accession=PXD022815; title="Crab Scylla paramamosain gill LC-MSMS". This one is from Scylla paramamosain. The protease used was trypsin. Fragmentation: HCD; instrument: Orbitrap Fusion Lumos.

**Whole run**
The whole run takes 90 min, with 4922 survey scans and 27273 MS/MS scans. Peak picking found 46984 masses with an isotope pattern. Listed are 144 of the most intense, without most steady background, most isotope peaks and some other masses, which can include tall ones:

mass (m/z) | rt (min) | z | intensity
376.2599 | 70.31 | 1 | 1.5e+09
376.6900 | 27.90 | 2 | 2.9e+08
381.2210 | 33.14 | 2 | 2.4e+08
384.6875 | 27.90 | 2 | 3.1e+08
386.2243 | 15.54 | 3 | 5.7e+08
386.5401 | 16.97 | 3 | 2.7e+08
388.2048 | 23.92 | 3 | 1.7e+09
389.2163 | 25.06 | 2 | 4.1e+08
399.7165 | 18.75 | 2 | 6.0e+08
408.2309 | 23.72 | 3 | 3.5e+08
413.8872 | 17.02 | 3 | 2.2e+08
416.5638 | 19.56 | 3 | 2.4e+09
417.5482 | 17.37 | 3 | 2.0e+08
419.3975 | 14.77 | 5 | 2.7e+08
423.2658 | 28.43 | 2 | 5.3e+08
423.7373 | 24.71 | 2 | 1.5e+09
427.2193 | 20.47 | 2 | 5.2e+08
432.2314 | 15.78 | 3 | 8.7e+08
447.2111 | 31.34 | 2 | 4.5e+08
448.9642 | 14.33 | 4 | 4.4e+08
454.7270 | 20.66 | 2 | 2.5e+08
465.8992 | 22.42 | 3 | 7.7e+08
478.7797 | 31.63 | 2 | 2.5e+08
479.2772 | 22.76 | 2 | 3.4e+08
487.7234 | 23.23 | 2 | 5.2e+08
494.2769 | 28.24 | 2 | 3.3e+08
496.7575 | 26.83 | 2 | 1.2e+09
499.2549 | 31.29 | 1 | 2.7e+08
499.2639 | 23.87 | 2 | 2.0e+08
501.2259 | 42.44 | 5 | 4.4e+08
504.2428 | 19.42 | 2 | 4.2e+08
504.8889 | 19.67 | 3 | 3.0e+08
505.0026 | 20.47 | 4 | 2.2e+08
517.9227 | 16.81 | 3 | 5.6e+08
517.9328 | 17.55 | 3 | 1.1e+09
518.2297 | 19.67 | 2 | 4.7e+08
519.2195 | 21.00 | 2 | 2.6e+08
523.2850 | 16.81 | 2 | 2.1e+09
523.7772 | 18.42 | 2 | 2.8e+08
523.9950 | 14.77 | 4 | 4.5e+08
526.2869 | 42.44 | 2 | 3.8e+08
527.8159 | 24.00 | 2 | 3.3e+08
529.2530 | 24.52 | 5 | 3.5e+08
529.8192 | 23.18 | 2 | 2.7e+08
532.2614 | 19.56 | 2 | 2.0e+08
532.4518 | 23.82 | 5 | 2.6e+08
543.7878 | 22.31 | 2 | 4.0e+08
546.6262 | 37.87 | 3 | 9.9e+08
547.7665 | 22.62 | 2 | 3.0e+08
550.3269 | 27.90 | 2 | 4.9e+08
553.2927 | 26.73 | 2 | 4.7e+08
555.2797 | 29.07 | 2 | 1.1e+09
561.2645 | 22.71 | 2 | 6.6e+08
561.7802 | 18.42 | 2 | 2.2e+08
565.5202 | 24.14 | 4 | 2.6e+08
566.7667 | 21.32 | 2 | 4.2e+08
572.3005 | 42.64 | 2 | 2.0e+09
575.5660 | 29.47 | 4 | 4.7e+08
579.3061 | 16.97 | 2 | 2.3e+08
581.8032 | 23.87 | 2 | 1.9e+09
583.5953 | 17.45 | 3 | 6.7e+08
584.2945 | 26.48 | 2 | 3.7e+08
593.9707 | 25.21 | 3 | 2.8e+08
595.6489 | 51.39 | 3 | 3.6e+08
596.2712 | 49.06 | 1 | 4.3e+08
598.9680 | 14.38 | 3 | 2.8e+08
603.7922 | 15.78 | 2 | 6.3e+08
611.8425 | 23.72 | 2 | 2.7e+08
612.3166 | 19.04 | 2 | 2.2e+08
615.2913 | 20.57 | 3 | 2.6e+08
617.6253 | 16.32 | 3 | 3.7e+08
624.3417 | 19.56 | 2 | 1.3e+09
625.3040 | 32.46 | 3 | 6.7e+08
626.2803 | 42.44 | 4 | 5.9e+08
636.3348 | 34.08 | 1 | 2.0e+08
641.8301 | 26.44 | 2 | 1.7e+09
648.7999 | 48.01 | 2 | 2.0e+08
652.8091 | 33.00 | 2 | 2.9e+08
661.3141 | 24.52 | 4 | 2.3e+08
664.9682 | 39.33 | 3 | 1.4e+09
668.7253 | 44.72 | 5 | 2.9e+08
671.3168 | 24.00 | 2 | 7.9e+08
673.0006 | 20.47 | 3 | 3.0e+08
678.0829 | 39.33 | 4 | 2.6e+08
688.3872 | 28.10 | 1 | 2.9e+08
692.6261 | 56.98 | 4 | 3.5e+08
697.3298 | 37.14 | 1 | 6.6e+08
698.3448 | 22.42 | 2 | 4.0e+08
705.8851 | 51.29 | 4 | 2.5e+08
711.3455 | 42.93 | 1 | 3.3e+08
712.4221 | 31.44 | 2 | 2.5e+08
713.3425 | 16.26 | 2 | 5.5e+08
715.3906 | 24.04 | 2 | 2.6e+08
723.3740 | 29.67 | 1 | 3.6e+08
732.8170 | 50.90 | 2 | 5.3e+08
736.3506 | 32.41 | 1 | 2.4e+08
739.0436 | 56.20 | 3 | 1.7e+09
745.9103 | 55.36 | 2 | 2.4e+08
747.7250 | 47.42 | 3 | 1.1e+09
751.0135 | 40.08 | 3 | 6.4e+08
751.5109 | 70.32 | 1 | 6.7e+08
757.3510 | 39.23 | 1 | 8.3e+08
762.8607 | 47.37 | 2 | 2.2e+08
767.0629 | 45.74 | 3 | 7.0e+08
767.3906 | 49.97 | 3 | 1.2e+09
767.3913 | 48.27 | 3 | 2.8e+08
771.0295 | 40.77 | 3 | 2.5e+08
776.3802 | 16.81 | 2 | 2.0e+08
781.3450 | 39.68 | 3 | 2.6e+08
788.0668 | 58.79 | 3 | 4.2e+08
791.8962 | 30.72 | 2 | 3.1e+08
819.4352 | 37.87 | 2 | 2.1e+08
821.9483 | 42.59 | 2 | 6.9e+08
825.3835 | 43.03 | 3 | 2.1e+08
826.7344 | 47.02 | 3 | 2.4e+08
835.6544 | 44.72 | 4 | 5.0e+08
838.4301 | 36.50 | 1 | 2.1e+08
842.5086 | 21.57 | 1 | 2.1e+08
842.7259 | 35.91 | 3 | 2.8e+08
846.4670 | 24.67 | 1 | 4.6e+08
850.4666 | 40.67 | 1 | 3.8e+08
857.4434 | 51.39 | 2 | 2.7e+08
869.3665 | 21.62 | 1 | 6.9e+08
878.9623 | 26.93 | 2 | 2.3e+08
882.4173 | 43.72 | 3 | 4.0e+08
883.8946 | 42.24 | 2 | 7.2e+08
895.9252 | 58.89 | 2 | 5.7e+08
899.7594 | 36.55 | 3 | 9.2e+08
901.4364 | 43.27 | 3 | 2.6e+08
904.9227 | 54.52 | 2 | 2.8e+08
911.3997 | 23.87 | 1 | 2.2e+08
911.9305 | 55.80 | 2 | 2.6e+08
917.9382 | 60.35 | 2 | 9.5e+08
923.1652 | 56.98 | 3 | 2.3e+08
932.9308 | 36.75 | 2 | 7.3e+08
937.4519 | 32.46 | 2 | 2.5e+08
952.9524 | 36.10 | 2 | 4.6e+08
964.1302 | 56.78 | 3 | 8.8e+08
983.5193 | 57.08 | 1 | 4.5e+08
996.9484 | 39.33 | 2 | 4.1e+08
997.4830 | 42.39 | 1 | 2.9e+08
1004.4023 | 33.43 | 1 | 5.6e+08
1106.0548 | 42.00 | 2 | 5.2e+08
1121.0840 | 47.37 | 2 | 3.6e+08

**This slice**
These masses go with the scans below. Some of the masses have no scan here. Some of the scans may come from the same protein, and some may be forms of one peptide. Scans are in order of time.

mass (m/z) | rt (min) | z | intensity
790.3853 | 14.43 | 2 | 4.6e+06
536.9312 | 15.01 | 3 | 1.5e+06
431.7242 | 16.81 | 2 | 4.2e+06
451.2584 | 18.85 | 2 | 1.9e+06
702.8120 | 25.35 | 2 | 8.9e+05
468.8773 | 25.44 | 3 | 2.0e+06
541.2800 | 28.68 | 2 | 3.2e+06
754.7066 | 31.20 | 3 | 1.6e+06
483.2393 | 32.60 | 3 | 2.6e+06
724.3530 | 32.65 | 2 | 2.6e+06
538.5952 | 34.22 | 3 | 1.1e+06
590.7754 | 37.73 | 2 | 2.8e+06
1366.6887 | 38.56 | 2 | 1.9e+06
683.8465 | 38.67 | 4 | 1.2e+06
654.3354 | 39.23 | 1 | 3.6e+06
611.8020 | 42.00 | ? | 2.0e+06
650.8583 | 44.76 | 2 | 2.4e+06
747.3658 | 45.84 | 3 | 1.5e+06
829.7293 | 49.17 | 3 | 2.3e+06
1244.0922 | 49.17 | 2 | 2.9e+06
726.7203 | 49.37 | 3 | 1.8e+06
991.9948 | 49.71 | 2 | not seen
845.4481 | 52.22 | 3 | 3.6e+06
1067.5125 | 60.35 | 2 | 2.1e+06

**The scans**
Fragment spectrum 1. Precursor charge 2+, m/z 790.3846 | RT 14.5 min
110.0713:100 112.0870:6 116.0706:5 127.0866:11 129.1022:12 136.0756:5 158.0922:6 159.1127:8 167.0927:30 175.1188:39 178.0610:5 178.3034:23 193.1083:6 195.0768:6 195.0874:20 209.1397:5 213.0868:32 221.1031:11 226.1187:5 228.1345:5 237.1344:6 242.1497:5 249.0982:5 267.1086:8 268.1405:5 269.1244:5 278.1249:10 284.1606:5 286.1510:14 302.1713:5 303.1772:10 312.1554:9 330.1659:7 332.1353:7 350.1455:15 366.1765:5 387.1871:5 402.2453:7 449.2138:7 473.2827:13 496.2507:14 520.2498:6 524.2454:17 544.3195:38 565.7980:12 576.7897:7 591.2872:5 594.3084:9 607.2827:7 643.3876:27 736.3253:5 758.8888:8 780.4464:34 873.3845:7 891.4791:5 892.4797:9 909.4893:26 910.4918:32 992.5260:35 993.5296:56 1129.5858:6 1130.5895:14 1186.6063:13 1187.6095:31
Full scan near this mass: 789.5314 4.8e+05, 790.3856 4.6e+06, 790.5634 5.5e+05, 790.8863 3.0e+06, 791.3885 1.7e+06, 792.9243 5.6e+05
Proposed sequence: (ac)-TSVGHM(ox)EHVAAVQR
Estimated confidence: 99%
Protein: Vacuolar proton pump subunit B (O3P69_012362, A0A168SAB3)
Fragment assignments: immonium H = 110.0713; immonium R-NH3 = 112.0870; a1+ = 116.0706; y1-NH3+ = 158.0922; internal-GH-CO = 167.0927; y1+ = 175.1188; internal-GH = 195.0874; internal-HV-CO = 209.1397; b2-H2O+ = 213.0868; internal-VQ = 228.1345; internal-HV = 237.1344; internal-VAA = 242.1497; internal-EH-H2O = 249.0982; internal-EH = 267.1086; y2-NH3+ = 286.1510; a3+ = 302.1713; y2+ = 303.1772; b3-H2O+ = 312.1554; b3+ = 330.1659; internal-EHV = 366.1765; b4+ = 387.1871; y3+ = 402.2453; y4+ = 473.2827; a5+ = 496.2507; y9-NH3++ = 520.2498; b5+ = 524.2454; y5+ = 544.3195; b6-CH4SO+ = 607.2827; y6+ = 643.3876; b7-CH4SO+ = 736.3253; y7+ = 780.4464; b8-CH4SO+ = 873.3845; y8-H2O+ = 891.4791; y8+ = 909.4893; y9-CH4SO+ = 992.5260; y10-CH4SO+ = 1129.5858; y11-CH4SO+ = 1186.6063

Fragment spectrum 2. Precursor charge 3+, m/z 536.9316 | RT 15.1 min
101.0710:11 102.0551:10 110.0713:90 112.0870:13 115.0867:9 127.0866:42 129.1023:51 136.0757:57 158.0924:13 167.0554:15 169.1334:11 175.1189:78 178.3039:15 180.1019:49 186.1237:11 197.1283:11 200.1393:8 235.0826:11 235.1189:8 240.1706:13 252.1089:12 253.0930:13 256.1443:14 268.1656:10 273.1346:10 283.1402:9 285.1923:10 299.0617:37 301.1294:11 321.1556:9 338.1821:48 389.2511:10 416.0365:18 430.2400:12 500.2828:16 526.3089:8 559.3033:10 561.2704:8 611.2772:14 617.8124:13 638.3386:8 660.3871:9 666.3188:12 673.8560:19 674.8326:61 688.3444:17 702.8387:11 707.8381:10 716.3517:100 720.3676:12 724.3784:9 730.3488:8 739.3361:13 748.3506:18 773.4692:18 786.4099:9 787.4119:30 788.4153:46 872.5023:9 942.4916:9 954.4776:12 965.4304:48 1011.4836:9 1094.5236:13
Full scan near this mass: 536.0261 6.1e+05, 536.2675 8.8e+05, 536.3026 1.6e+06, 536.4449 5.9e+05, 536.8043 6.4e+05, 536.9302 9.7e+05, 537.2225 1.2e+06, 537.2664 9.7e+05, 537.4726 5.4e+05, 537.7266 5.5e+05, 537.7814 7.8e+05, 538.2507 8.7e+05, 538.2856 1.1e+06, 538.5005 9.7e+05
Proposed sequence: IM(ox)NLRPEQSGEYR
Estimated confidence: 99%
Protein: Uncharacterized protein (O3P69_009997, A0AAW0SNL7)
Fragment assignments: immonium Q = 101.0710; immonium E = 102.0551; immonium R-NH3 = 112.0870; immonium Y = 136.0757; y1-NH3+ = 158.0924; y1+ = 175.1189; b2-CH4SO+ = 197.1283; y2-NH3+ = 321.1556; y2+ = 338.1821; y9++ = 561.2704; y5+ = 611.2772; y10++ = 617.8124; y11-NH3++ = 666.3188; y11++ = 674.8326; y12-CH4SO++ = 716.3517; b6-NH3+ = 724.3784; y6+ = 739.3361; y12++ = 748.3506; y8+ = 965.4304

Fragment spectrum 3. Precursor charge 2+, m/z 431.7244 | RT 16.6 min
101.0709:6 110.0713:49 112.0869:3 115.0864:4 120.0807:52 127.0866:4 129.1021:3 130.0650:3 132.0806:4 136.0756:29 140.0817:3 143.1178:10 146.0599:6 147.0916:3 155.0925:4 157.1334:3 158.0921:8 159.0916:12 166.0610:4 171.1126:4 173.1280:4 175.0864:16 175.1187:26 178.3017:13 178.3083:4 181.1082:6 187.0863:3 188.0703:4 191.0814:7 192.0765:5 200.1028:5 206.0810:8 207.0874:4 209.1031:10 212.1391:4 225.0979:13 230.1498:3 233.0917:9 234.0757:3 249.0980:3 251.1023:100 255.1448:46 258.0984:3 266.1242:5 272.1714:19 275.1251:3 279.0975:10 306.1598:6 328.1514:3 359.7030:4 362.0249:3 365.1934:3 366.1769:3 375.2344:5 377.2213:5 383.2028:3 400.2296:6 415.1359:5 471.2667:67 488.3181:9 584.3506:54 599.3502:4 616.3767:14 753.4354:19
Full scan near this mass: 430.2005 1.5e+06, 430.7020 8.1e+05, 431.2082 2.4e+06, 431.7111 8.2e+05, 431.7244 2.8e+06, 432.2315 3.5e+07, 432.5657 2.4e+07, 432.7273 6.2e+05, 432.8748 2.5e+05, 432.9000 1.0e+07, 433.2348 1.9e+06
Proposed sequence: DYIAQPR
Estimated confidence: 99%
Protein: Vacuolar proton pump subunit B (O3P69_012362, A0A168SAB3)
Fragment assignments: immonium Q = 101.0709; immonium R-NH3 = 112.0869; immonium Y = 136.0756; y1-NH3+ = 158.0921; y1+ = 175.1187; internal-AQ = 200.1028; a2+ = 251.1023; y2-NH3+ = 255.1448; y2+ = 272.1714; b2+ = 279.0975; y3-NH3+ = 383.2028; y3+ = 400.2296; y4+ = 471.2667; y5+ = 584.3506

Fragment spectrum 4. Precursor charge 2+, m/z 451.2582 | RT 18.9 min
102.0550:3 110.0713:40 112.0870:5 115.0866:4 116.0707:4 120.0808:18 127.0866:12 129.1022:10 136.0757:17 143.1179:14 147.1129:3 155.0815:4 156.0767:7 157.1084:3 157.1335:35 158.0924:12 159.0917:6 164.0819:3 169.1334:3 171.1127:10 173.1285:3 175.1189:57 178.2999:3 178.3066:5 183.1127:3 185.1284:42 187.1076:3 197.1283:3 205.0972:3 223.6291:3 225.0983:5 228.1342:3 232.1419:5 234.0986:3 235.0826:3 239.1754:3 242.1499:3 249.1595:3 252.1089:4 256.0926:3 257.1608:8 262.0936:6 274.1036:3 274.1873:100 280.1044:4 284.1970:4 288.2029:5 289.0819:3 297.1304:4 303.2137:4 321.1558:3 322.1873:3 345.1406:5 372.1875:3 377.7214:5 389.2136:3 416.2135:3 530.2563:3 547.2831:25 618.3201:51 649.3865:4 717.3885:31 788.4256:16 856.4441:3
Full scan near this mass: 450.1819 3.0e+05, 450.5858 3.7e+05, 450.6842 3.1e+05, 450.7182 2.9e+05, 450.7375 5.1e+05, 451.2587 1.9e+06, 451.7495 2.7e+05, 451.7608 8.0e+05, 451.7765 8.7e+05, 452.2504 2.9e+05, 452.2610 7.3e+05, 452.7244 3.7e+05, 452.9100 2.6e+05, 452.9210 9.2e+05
Proposed sequence: LAVAGTDVR
Estimated confidence: 99%
Protein: Pre-mRNA-processing factor 19 (O3P69_018609, A0AAW0T327)
Fragment assignments: immonium R-NH3 = 112.0870; internal-AV-CO = 143.1179; y1-H2O+ = 157.1084; a2+ = 157.1335; y1-NH3+ = 158.0924; internal-AV = 171.1127; y1+ = 175.1189; b2+ = 185.1284; internal-VAG = 228.1342; internal-AVA = 242.1499; internal-GTD-H2O = 256.0926; y2-NH3+ = 257.1608; internal-GTD = 274.1036; y2+ = 274.1873; b3+ = 284.1970; internal-AGTD = 345.1406; y3-NH3+ = 372.1875; y3+ = 389.2136; y5-NH3+ = 530.2563; y5+ = 547.2831; y6+ = 618.3201; y7+ = 717.3885; y8+ = 788.4256

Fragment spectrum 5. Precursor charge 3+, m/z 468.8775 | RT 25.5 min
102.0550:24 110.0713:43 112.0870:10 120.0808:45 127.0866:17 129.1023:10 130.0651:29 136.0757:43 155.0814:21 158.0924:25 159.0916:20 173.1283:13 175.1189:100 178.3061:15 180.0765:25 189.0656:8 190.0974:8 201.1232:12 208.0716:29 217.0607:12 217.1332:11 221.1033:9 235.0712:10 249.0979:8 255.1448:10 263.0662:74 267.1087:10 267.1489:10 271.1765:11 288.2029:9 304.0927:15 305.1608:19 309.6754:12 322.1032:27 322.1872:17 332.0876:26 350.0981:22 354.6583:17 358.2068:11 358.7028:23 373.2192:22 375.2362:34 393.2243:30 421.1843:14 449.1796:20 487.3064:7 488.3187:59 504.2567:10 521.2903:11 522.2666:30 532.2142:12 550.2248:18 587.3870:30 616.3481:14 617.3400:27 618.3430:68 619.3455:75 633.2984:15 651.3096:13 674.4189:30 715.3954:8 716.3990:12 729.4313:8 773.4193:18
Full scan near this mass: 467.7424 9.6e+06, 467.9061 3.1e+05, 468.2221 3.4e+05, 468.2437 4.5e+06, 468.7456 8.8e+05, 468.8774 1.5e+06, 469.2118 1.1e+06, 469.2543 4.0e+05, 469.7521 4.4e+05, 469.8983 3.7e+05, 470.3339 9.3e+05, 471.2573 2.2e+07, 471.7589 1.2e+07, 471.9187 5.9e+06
Proposed sequence: EAEHTWEEAFR
Estimated confidence: 99%
Protein: Uncharacterized protein (O3P69_009997, A0AAW0SNL7)
Fragment assignments: a1+ = 102.0550; immonium H = 110.0713; immonium R-NH3 = 112.0870; immonium F = 120.0808; y1-NH3+ = 158.0924; immonium W = 159.0916; y1+ = 175.1189; y2-NH3+ = 305.1608; y2+ = 322.1872; y3+ = 393.2243; b4-H2O+ = 449.1796; y4-H2O+ = 504.2567; y4+ = 522.2666; b5-H2O+ = 550.2248; y5-H2O+ = 633.2984; y5+ = 651.3096

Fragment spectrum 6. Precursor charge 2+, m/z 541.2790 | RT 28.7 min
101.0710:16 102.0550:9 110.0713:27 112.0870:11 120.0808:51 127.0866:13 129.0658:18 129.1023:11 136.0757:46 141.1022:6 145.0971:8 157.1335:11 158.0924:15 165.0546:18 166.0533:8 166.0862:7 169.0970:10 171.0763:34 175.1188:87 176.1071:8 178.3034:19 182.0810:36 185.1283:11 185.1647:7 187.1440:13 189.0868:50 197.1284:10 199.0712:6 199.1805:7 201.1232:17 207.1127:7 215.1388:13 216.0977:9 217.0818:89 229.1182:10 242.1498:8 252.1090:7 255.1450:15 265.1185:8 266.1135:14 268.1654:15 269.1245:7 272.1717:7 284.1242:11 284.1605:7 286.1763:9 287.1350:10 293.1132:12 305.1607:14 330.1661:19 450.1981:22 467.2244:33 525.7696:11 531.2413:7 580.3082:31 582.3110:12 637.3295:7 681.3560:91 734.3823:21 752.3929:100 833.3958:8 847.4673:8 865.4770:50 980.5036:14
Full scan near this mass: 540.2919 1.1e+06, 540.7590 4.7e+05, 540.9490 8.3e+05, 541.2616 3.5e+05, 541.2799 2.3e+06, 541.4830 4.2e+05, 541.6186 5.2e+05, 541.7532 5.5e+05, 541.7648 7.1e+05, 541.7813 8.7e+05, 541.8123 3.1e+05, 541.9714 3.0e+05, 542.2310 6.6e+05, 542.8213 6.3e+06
Proposed sequence: TDLATIYER
Estimated confidence: 99%
Protein: Vacuolar proton pump subunit B (O3P69_012362, A0A168SAB3)
Fragment assignments: immonium E = 102.0550; immonium R-NH3 = 112.0870; immonium Y = 136.0757; internal-LA-CO = 157.1335; y1-NH3+ = 158.0924; y1+ = 175.1188; internal-LA = 185.1283; internal-TI-CO = 187.1440; a2+ = 189.0868; internal-TI-H2O = 197.1284; b2-H2O+ = 199.0712; internal-DL-CO = 201.1232; internal-TI = 215.1388; b2+ = 217.0818; internal-DL = 229.1182; internal-YE-CO = 265.1185; internal-LAT-H2O = 268.1654; internal-LAT = 286.1763; y2-NH3+ = 287.1350; internal-YE = 293.1132; b3+ = 330.1661; y3-NH3+ = 450.1981; y3+ = 467.2244; y4+ = 580.3082; y5+ = 681.3560; y6-H2O+ = 734.3823; y6+ = 752.3929; y7-H2O+ = 847.4673; y7+ = 865.4770; y8+ = 980.5036

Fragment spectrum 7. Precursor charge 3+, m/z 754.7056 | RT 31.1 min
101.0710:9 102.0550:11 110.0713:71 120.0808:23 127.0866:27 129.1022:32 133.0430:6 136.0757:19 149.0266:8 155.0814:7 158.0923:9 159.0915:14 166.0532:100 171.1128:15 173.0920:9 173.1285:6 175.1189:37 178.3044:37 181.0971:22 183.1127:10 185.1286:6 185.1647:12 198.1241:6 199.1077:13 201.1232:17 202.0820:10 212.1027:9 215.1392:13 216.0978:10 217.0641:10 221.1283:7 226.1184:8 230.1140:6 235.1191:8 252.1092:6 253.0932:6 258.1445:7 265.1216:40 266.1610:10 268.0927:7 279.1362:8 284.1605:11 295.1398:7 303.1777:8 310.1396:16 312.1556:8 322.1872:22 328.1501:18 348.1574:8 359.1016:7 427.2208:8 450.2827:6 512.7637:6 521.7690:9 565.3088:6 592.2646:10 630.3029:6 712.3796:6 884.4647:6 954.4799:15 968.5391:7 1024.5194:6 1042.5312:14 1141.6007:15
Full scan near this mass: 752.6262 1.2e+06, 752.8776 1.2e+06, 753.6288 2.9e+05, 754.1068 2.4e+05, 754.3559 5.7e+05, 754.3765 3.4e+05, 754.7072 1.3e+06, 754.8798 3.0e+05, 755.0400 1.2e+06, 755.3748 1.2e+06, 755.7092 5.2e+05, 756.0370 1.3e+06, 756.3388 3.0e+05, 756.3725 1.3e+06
Proposed sequence: LAHKDFTATGVITNSNPTEVM(ox)
Estimated confidence: 99%
Protein: Tyrosinase copper-binding domain-containing protein (O3P69_015327, A0AAW0T3R8)
Fragment assignments: immonium E = 102.0550; immonium H = 110.0713; immonium F = 120.0808; y1+ = 166.0532; b2+ = 185.1286; y2-CH4SO+ = 201.1232; internal-ATG-H2O = 212.1027; internal-ATG = 230.1140; internal-TGV = 258.1445; y2+ = 265.1216; internal-PTE-H2O = 310.1396; b3+ = 322.1872; internal-PTE = 328.1501; internal-PTEV = 427.2208; b4+ = 450.2827; b10-H2O++ = 512.7637; b10++ = 521.7690; b5+ = 565.3088; y5+ = 592.2646; b6+ = 712.3796; b8+ = 884.4647; b10-H2O+ = 1024.5194; b10+ = 1042.5312; b11+ = 1141.6007

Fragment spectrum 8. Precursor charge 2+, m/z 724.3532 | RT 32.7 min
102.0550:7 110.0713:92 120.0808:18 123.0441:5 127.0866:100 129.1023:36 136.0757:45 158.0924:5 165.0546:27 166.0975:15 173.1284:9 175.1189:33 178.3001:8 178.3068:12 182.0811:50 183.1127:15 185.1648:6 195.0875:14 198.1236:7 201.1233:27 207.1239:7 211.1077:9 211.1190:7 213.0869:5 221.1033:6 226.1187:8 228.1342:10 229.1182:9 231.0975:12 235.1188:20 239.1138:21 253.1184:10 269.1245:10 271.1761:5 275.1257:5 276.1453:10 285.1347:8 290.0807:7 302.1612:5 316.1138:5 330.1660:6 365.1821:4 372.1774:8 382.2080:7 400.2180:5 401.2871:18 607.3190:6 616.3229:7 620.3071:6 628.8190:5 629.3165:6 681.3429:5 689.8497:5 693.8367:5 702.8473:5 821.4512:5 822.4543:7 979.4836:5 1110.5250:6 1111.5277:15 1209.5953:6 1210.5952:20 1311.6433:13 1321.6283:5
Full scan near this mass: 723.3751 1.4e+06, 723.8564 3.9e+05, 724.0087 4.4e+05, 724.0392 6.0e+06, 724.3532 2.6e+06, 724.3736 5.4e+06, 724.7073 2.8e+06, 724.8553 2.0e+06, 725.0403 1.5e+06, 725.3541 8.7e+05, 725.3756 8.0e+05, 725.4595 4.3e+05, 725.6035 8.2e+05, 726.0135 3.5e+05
Proposed sequence: HTVC(cam)EFTGDILR
Estimated confidence: 90%
Protein: Vacuolar proton pump subunit B (O3P69_012362, A0A168SAB3)
Fragment assignments: immonium E = 102.0550; immonium H = 110.0713; immonium F = 120.0808; y1-NH3+ = 158.0924; y1+ = 175.1189; a2+ = 211.1190; b2-H2O+ = 221.1033; b2+ = 239.1138; y2-NH3+ = 271.1761; y3+ = 401.2871; y7+ = 821.4512; y9+ = 1110.5250; y10+ = 1209.5953

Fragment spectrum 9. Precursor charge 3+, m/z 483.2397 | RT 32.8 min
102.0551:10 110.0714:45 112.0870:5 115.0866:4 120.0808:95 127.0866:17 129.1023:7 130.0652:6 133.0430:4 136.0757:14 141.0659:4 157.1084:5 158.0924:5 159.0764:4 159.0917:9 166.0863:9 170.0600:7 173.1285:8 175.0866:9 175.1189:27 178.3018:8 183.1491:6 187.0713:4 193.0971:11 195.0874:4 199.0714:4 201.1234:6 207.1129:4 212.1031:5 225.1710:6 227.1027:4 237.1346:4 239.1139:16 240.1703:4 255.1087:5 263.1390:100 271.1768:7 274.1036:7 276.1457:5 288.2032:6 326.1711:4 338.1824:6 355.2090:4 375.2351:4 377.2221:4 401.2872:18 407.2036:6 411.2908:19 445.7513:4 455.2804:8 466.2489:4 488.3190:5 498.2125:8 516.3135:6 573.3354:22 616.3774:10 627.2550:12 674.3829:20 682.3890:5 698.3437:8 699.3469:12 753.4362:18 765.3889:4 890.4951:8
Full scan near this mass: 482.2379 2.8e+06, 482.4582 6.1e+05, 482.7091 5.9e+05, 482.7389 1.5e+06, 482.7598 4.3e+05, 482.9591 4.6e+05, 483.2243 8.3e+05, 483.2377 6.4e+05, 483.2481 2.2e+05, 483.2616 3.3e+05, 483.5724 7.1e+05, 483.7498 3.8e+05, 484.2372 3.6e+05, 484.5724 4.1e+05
Same neutral mass as scan 8, at another charge and at about the same time. Recurring here: that scan's b2+, y1+ and y3+.
Proposed sequence: HTVC(cam)EFTGDILR
Estimated confidence: 99%
Protein: Vacuolar proton pump subunit B (O3P69_012362, A0A168SAB3)
Fragment assignments: immonium E = 102.0551; immonium H = 110.0714; immonium R-NH3 = 112.0870; immonium F = 120.0808; immonium C(cam) = 133.0430; internal-TG-H2O = 141.0659; y1-H2O+ = 157.1084; y1-NH3+ = 158.0924; internal-TG = 159.0764; internal-TV-CO = 173.1285; y1+ = 175.1189; internal-TV = 201.1234; b2+ = 239.1139; y2-NH3+ = 271.1768; internal-TGD = 274.1036; y2+ = 288.2032; b3+ = 338.1824; y3+ = 401.2872; b4+ = 498.2125; y4+ = 516.3135; y5+ = 573.3354; b5+ = 627.2550; y6+ = 674.3829

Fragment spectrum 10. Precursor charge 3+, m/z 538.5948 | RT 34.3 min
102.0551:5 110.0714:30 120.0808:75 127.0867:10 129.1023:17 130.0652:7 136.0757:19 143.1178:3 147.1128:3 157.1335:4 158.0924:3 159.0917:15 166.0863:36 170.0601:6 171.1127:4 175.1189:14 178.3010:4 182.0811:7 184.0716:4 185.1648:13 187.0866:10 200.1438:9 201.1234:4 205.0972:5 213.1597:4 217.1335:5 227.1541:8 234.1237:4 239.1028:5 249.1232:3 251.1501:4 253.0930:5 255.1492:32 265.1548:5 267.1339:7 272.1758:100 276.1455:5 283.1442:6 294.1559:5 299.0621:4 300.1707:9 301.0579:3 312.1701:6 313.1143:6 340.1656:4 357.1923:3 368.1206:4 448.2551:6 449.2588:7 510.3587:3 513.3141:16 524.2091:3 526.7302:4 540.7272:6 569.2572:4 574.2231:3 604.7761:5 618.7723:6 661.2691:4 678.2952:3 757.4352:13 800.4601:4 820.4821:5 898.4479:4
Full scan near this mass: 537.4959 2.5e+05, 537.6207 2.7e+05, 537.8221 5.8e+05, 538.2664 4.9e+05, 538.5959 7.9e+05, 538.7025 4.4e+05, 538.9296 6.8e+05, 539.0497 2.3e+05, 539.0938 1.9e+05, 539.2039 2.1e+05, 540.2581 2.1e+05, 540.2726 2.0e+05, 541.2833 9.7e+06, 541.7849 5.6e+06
Proposed sequence: GVHDDHKDNFAIVF
Estimated confidence: 90%
Protein: Vacuolar proton pump subunit B (O3P69_012362, A0A168SAB3)
Fragment assignments: immonium H = 110.0714; immonium F = 120.0808; a2+ = 129.1023; y1+ = 166.0863; b4++ = 205.0972; y2+ = 265.1548; b3-H2O+ = 276.1455; b3+ = 294.1559; internal-HDD = 368.1206; b5+ = 524.2091; b11++ = 618.7723; b6+ = 661.2691

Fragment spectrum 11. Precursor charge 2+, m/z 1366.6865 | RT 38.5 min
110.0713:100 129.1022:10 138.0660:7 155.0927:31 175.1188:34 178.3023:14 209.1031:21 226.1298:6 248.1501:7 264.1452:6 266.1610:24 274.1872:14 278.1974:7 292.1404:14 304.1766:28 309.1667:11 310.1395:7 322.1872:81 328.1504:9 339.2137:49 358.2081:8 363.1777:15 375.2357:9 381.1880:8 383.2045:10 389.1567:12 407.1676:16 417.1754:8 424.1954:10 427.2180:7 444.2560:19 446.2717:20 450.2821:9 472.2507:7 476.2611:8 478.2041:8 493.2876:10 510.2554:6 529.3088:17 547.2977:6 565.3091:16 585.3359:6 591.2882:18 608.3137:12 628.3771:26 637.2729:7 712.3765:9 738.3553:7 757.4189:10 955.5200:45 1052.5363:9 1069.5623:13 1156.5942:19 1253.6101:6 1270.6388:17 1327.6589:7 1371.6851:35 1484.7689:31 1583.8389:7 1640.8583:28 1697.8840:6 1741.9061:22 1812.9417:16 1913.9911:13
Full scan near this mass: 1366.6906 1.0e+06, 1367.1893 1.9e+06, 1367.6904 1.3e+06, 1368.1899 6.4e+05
Proposed sequence: LAHK(carb)DFTATGVITNSNPTEVM(ox)ATVR
Estimated confidence: 25%
Runners-up: something else (75%)
Protein: Tyrosinase copper-binding domain-containing protein (O3P69_015327, A0AAW0T3R8), if the peptide is right
Fragment assignments: immonium H = 110.0713; y1+ = 175.1188; y2+ = 274.1872; b3-H2O+ = 304.1766; internal-PTE-H2O = 310.1395; b3+ = 322.1872; internal-PTE = 328.1504; y3-NH3+ = 358.2081; y3+ = 375.2357; internal-TNSN = 417.1754; internal-HK(carb)D = 424.1954; internal-PTEV = 427.2180; y4+ = 446.2717; b4-NH3+ = 476.2611; b4+ = 493.2876; y5-CH4SO+ = 529.3088; b5-NH3+ = 591.2882; b5+ = 608.3137; y6-CH4SO+ = 628.3771; b6-NH3+ = 738.3553; y7-CH4SO+ = 757.4189; y9-CH4SO+ = 955.5200; y10-CH4SO+ = 1069.5623; y11-CH4SO+ = 1156.5942; y12-CH4SO+ = 1270.6388; y13-CH4SO+ = 1371.6851; y14-CH4SO+ = 1484.7689; y15-CH4SO+ = 1583.8389; y16-CH4SO+ = 1640.8583; y17-CH4SO+ = 1741.9061; y18-CH4SO+ = 1812.9417; y19-CH4SO+ = 1913.9911

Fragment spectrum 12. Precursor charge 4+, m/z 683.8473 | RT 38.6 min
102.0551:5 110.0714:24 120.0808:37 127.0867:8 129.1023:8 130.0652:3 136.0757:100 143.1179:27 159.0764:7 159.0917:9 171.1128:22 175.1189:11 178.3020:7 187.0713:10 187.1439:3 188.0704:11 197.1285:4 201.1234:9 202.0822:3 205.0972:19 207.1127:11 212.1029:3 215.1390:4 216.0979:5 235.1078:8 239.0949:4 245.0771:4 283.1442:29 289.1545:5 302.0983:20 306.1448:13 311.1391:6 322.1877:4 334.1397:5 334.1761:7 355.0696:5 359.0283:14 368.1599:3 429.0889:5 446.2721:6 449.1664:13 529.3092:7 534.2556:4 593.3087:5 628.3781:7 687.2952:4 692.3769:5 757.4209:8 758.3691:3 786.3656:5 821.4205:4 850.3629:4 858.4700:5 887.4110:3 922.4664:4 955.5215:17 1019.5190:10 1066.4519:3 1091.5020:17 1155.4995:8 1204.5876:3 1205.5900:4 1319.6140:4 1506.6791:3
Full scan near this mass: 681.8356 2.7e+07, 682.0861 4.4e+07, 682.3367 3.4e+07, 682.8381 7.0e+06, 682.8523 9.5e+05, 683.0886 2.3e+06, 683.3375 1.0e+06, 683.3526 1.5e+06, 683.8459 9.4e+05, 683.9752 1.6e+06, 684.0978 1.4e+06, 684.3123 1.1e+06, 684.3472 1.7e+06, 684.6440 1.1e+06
Proposed sequence: LAHK(carb)DFTATGVITNSNPTEVM(ox)ATVR
Estimated confidence: 35%
Runners-up: something else (65%)
Protein: Tyrosinase copper-binding domain-containing protein (O3P69_015327, A0AAW0T3R8), if the peptide is right
Fragment assignments: immonium E = 102.0551; immonium H = 110.0714; immonium F = 120.0808; y1+ = 175.1189; b3+ = 322.1877; y4+ = 446.2721; y5-CH4SO+ = 529.3092; y5+ = 593.3087; y6-CH4SO+ = 628.3781; y6+ = 692.3769; y7-CH4SO+ = 757.4209; y7+ = 821.4205; y8-CH4SO+ = 858.4700; y8+ = 922.4664; y9-CH4SO+ = 955.5215; y9+ = 1019.5190

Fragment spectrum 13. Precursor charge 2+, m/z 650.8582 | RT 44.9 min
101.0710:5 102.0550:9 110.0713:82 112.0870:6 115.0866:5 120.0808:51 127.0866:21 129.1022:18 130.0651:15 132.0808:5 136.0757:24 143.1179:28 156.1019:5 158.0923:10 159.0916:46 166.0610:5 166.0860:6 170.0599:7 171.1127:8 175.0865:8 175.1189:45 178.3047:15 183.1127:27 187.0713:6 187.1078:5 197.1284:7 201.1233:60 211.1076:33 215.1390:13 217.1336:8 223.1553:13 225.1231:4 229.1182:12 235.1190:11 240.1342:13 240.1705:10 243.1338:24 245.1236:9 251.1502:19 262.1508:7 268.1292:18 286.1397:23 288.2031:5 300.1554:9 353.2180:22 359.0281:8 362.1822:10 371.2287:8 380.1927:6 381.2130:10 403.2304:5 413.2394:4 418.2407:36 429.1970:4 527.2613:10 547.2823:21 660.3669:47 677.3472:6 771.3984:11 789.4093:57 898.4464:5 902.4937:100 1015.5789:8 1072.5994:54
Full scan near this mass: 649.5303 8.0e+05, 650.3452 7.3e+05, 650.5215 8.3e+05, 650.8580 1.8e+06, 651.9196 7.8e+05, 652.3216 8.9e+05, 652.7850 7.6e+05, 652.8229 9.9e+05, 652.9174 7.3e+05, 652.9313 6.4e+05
Proposed sequence: EVGILEIEGVSR
Estimated confidence: 99%
Protein: Uncharacterized protein (O3P69_009997, A0AAW0SNL7)
Fragment assignments: a1+ = 102.0550; immonium R-NH3 = 112.0870; internal-GI-CO = 143.1179; y1-NH3+ = 158.0923; internal-GI = 171.1127; y1+ = 175.1189; internal-EG = 187.0713; internal-VS = 187.1078; a2+ = 201.1233; b2-H2O+ = 211.1076; internal-LE-CO = 215.1390; internal-LE-H2O = 225.1231; b2+ = 229.1182; internal-LE = 243.1338; y2-NH3+ = 245.1236; y2+ = 262.1508; b3-H2O+ = 268.1292; b3+ = 286.1397; internal-IEG = 300.1554; b4-H2O+ = 381.2130; internal-GILE = 413.2394; y4+ = 418.2407; internal-EIEG = 429.1970; y5+ = 547.2823; y6+ = 660.3669; y7-H2O+ = 771.3984; y7+ = 789.4093; y8+ = 902.4937; y9+ = 1015.5789; y10+ = 1072.5994

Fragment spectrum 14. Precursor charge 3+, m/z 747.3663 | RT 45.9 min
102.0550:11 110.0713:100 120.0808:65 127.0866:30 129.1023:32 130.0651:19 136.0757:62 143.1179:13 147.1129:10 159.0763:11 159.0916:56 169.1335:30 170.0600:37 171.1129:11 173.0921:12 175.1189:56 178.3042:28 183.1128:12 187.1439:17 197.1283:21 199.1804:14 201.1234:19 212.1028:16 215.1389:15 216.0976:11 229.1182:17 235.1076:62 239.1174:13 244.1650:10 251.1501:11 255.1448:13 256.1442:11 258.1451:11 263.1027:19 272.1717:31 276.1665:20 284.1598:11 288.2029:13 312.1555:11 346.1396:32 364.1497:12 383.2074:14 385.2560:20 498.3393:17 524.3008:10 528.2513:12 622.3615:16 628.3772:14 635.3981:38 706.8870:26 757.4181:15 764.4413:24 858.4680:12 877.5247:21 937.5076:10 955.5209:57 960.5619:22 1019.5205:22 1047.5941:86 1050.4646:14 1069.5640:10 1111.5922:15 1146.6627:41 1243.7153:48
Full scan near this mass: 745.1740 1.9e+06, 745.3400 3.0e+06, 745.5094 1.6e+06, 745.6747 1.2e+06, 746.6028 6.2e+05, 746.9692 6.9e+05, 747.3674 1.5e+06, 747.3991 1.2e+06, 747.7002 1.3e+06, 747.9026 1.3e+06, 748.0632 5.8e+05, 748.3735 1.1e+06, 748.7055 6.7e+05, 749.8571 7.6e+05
Proposed sequence: DFTATGVITNSNPTEVM(ox)ATVR
Estimated confidence: 60%
Runners-up: something else (40%)
Protein: Tyrosinase copper-binding domain-containing protein (O3P69_015327, A0AAW0T3R8), if the peptide is right
Fragment assignments: immonium E = 102.0550; immonium F = 120.0808; y1+ = 175.1189; a2+ = 235.1076; b2+ = 263.1027; b3-H2O+ = 346.1396; b3+ = 364.1497; y6-CH4SO+ = 628.3772; y7-CH4SO+ = 757.4181; y8-CH4SO+ = 858.4680; y9-CH4SO+ = 955.5209; y9+ = 1019.5205; y10-CH4SO+ = 1069.5640
Likely interfering peptide: WPVSM(ox)LEHILPR (2+, m/z 747.40): y2+ = 272.1717; b3+ = 383.2074; y3+ = 385.2560; y4+ = 498.3393; y5+ = 635.3981; y6+ = 764.4413; y7+ = 877.5247; y9+ = 1111.5922

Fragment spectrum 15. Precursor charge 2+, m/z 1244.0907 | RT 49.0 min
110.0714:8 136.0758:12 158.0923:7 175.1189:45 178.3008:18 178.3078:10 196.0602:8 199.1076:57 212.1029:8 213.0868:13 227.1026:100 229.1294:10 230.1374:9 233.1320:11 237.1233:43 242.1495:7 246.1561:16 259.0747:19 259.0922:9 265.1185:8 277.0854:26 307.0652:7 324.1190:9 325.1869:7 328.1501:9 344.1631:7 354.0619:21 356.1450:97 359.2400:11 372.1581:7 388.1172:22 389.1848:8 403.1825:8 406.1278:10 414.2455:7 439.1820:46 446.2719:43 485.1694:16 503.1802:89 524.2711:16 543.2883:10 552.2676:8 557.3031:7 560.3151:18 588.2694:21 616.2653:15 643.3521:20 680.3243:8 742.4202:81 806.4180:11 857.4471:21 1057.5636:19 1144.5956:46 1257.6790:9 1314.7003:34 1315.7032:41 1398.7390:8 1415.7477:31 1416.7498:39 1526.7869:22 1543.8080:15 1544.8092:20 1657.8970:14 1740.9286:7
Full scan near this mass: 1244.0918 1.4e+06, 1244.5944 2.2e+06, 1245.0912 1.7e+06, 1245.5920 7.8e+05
Proposed sequence: TYPEEM(ox)IQTGISSIDVM(ox)NSIAR
Estimated confidence: 90%
Protein: Vacuolar proton pump subunit B (O3P69_012362, A0A168SAB3)
Fragment assignments: immonium Y = 136.0758; y1-NH3+ = 158.0923; y1+ = 175.1189; y2-NH3+ = 229.1294; a2+ = 237.1233; y2+ = 246.1561; b2+ = 265.1185; b3-H2O+ = 344.1631; y3+ = 359.2400; y4+ = 446.2719; y5-NH3+ = 543.2883; y5+ = 560.3151; y6-CH4SO+ = 643.3521; y7-CH4SO+ = 742.4202; y7+ = 806.4180; y8-CH4SO+ = 857.4471; y10-CH4SO+ = 1057.5636; y11-CH4SO+ = 1144.5956; y12-CH4SO+ = 1257.6790; y13-CH4SO+ = 1314.7003; y13-CH4SO+ 13C = 1315.7032; y14-CH4SO+ = 1415.7477; y14-CH4SO+ 13C = 1416.7498; y15-CH4SO+ = 1543.8080; y15-CH4SO+ 13C = 1544.8092

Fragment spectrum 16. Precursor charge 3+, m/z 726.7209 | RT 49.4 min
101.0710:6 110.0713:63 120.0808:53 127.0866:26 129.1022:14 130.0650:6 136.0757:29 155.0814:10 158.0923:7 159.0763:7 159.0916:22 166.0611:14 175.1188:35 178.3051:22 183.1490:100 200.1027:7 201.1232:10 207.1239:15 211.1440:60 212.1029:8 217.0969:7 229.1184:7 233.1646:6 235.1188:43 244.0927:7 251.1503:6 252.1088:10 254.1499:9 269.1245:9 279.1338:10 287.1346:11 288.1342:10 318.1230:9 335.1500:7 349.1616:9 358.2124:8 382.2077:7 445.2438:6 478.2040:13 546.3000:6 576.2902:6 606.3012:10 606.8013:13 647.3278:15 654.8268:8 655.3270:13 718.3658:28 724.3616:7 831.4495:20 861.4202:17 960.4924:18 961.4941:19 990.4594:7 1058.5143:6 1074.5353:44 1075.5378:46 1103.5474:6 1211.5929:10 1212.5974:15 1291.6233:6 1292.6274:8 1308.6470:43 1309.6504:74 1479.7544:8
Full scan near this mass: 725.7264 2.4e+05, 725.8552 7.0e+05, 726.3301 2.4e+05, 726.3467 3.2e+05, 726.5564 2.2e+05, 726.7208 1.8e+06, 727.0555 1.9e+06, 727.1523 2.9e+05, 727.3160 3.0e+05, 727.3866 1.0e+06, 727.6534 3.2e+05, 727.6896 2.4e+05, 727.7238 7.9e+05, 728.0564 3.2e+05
Proposed sequence: IPIFSAAGLPHNEIAAQIC(cam)R
Estimated confidence: 99%
Protein: Vacuolar proton pump subunit B (O3P69_012362, A0A168SAB3)
Fragment assignments: immonium Q = 101.0710; immonium H = 110.0713; immonium F = 120.0808; y1-NH3+ = 158.0923; internal-SA = 159.0763; y1+ = 175.1188; a2+ = 183.1490; internal-AQ = 200.1027; internal-PH-CO = 207.1239; b2+ = 211.1440; internal-PH = 235.1188; internal-NE = 244.0927; internal-HN = 252.1088; internal-SAAG = 287.1346; y2-NH3+ = 318.1230; y2+ = 335.1500; internal-PHN = 349.1616; internal-PIF = 358.2124; internal-PIFS = 445.2438; internal-PHNE = 478.2040; y4+ = 576.2902; y10++ = 606.3012; y10++ 13C = 606.8013; y5+ = 647.3278; y11++ = 654.8268; y6+ = 718.3658; y7+ = 831.4495; y8+ = 960.4924; y8+ 13C = 961.4941; y9+ = 1074.5353; y9+ 13C = 1075.5378; y10+ = 1211.5929; y10+ 13C = 1212.5974; y11-NH3+ = 1291.6233; y11-NH3+ 13C = 1292.6274; y11+ = 1308.6470

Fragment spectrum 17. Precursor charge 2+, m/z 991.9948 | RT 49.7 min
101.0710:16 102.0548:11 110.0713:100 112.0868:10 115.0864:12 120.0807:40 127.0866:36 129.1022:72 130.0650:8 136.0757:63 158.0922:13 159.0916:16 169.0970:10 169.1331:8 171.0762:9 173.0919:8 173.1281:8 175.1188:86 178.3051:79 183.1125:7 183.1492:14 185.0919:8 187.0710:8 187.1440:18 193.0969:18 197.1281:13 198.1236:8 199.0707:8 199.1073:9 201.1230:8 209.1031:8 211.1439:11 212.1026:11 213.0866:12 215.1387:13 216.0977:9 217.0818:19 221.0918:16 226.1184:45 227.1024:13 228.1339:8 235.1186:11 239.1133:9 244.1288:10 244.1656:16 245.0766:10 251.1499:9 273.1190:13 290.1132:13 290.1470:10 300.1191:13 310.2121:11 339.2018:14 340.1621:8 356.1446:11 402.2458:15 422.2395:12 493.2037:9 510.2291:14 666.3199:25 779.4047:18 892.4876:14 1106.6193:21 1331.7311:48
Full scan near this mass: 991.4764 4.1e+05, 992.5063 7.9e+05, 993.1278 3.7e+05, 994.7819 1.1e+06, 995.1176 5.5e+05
Proposed sequence: GYSETNPQLTILGVGYDR
Estimated confidence: 99%
Protein: Hypoxia up-regulated protein 1 (O3P69_019419, A0AAW0SVQ2)
Fragment assignments: immonium Q = 101.0710; immonium E = 102.0548; immonium R-NH3 = 112.0868; immonium Y = 136.0757; y1-NH3+ = 158.0922; y1+ = 175.1188; a2+ = 193.0969; b2+ = 221.0918; y2-NH3+ = 273.1190; b3-H2O+ = 290.1132; y2+ = 290.1470; internal-PQL = 339.2018; internal-NPQ = 340.1621; y4-NH3+ = 493.2037; y4+ = 510.2291; y6+ = 666.3199; y7+ = 779.4047; y8+ = 892.4876; y10+ = 1106.6193; y12+ = 1331.7311

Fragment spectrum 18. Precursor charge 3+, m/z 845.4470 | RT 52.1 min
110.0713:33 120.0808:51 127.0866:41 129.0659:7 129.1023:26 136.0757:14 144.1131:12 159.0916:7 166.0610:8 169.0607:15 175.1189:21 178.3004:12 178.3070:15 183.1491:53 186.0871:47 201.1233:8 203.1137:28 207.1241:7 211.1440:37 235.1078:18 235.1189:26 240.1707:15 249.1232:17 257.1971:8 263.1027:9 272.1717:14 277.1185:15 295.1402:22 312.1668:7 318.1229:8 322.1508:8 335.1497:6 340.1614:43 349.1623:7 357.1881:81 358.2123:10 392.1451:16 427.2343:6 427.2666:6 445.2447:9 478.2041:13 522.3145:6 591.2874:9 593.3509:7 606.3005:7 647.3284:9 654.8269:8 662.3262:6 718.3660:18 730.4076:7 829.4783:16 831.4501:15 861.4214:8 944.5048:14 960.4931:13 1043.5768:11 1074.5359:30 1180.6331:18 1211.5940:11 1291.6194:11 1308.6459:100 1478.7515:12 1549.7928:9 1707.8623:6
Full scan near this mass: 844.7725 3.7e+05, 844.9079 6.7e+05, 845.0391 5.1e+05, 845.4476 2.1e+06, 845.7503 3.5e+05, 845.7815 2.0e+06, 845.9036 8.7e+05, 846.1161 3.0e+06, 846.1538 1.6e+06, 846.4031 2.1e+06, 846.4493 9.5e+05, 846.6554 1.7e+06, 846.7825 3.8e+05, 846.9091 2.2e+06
Against scan 16, this peptide measures about 356.18 Da heavier. The peaks in common include scan 16's y6+, y7+, y8+, y9+, y10+, y10++, y11+ and y11++.
Proposed sequence: GQK(carb)IPIFSAAGLPHNEIAAQIC(cam)R
Estimated confidence: 90%
Protein: Vacuolar proton pump subunit B (O3P69_012362, A0A168SAB3)
Fragment assignments: immonium H = 110.0713; immonium F = 120.0808; internal-AG = 129.0659; b2-NH3+ = 169.0607; y1+ = 175.1189; internal-IP-CO = 183.1491; b2+ = 186.0871; internal-PH-CO = 207.1241; internal-IP = 211.1440; internal-FS = 235.1078; internal-PH = 235.1189; y2-NH3+ = 318.1229; y2+ = 335.1497; b3-NH3+ = 340.1614; internal-PHN = 349.1623; b3+ = 357.1881; internal-PIF = 358.2123; internal-PIFS = 445.2447; internal-PHNE = 478.2041; internal-PHNEI = 591.2874; y10++ = 606.3005; y5+ = 647.3284; y11++ = 654.8269; internal-PHNEIA = 662.3262; y6+ = 718.3660; y7+ = 831.4501; b18++ = 944.5048; y8+ = 960.4931; y9+ = 1074.5359; y10+ = 1211.5940; y11-NH3+ = 1291.6194; y11+ = 1308.6459; y13+ = 1478.7515; y14+ = 1549.7928; y16+ = 1707.8623

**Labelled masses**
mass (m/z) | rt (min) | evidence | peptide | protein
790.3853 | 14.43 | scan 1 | (ac)-TSVGHM(ox)EHVAAVQR | Vacuolar proton pump subunit B (A0A168SAB3)
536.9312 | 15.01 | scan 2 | IM(ox)NLRPEQSGEYR | Uncharacterized protein (A0AAW0SNL7)
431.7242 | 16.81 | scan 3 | DYIAQPR | Vacuolar proton pump subunit B (A0A168SAB3)
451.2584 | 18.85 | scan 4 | LAVAGTDVR | Pre-mRNA-processing factor 19 (A0AAW0T327)
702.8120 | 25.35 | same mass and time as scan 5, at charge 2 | EAEHTWEEAFR | Uncharacterized protein (A0AAW0SNL7)
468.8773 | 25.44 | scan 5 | EAEHTWEEAFR | Uncharacterized protein (A0AAW0SNL7)
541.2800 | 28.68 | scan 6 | TDLATIYER | Vacuolar proton pump subunit B (A0A168SAB3)
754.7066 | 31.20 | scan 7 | LAHKDFTATGVITNSNPTEVM(ox) | Tyrosinase copper-binding domain-containing protein (A0AAW0T3R8)
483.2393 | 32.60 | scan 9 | HTVC(cam)EFTGDILR | Vacuolar proton pump subunit B (A0A168SAB3)
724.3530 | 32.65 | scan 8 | HTVC(cam)EFTGDILR | Vacuolar proton pump subunit B (A0A168SAB3)
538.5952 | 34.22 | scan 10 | GVHDDHKDNFAIVF | Vacuolar proton pump subunit B (A0A168SAB3)
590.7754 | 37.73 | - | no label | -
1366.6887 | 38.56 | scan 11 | LAHK(carb)DFTATGVITNSNPTEVM(ox)ATVR (only a guess) | Tyrosinase copper-binding domain-containing protein (A0AAW0T3R8), if the peptide is right
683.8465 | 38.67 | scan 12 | LAHK(carb)DFTATGVITNSNPTEVM(ox)ATVR (only a guess) | Tyrosinase copper-binding domain-containing protein (A0AAW0T3R8), if the peptide is right
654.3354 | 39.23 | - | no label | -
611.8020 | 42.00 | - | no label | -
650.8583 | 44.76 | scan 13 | EVGILEIEGVSR | Uncharacterized protein (A0AAW0SNL7)
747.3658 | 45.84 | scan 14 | DFTATGVITNSNPTEVM(ox)ATVR (uncertain) | Tyrosinase copper-binding domain-containing protein (A0AAW0T3R8), if the peptide is right
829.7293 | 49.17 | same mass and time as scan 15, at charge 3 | TYPEEM(ox)IQTGISSIDVM(ox)NSIAR | Vacuolar proton pump subunit B (A0A168SAB3)
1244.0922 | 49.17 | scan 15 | TYPEEM(ox)IQTGISSIDVM(ox)NSIAR | Vacuolar proton pump subunit B (A0A168SAB3)
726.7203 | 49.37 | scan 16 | IPIFSAAGLPHNEIAAQIC(cam)R | Vacuolar proton pump subunit B (A0A168SAB3)
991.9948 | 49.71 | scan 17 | GYSETNPQLTILGVGYDR | Hypoxia up-regulated protein 1 (A0AAW0SVQ2)
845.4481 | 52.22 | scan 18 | GQK(carb)IPIFSAAGLPHNEIAAQIC(cam)R | Vacuolar proton pump subunit B (A0A168SAB3)
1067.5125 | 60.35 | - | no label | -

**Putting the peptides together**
- Scans 1, 3, 6, 8, 9, 10, 15, 16 and 18: 8 peptides of Vacuolar proton pump subunit B (O3P69_012362, A0A168SAB3). These scans cover residues 2-22, 87-98, 142-186, 197-210 and 308-316 of its 489 residues.
- Scans 2, 5 and 13: 3 peptides of Uncharacterized protein (O3P69_009997, A0AAW0SNL7). These scans cover residues 274-286, 371-382 and 546-556 of its 914 residues.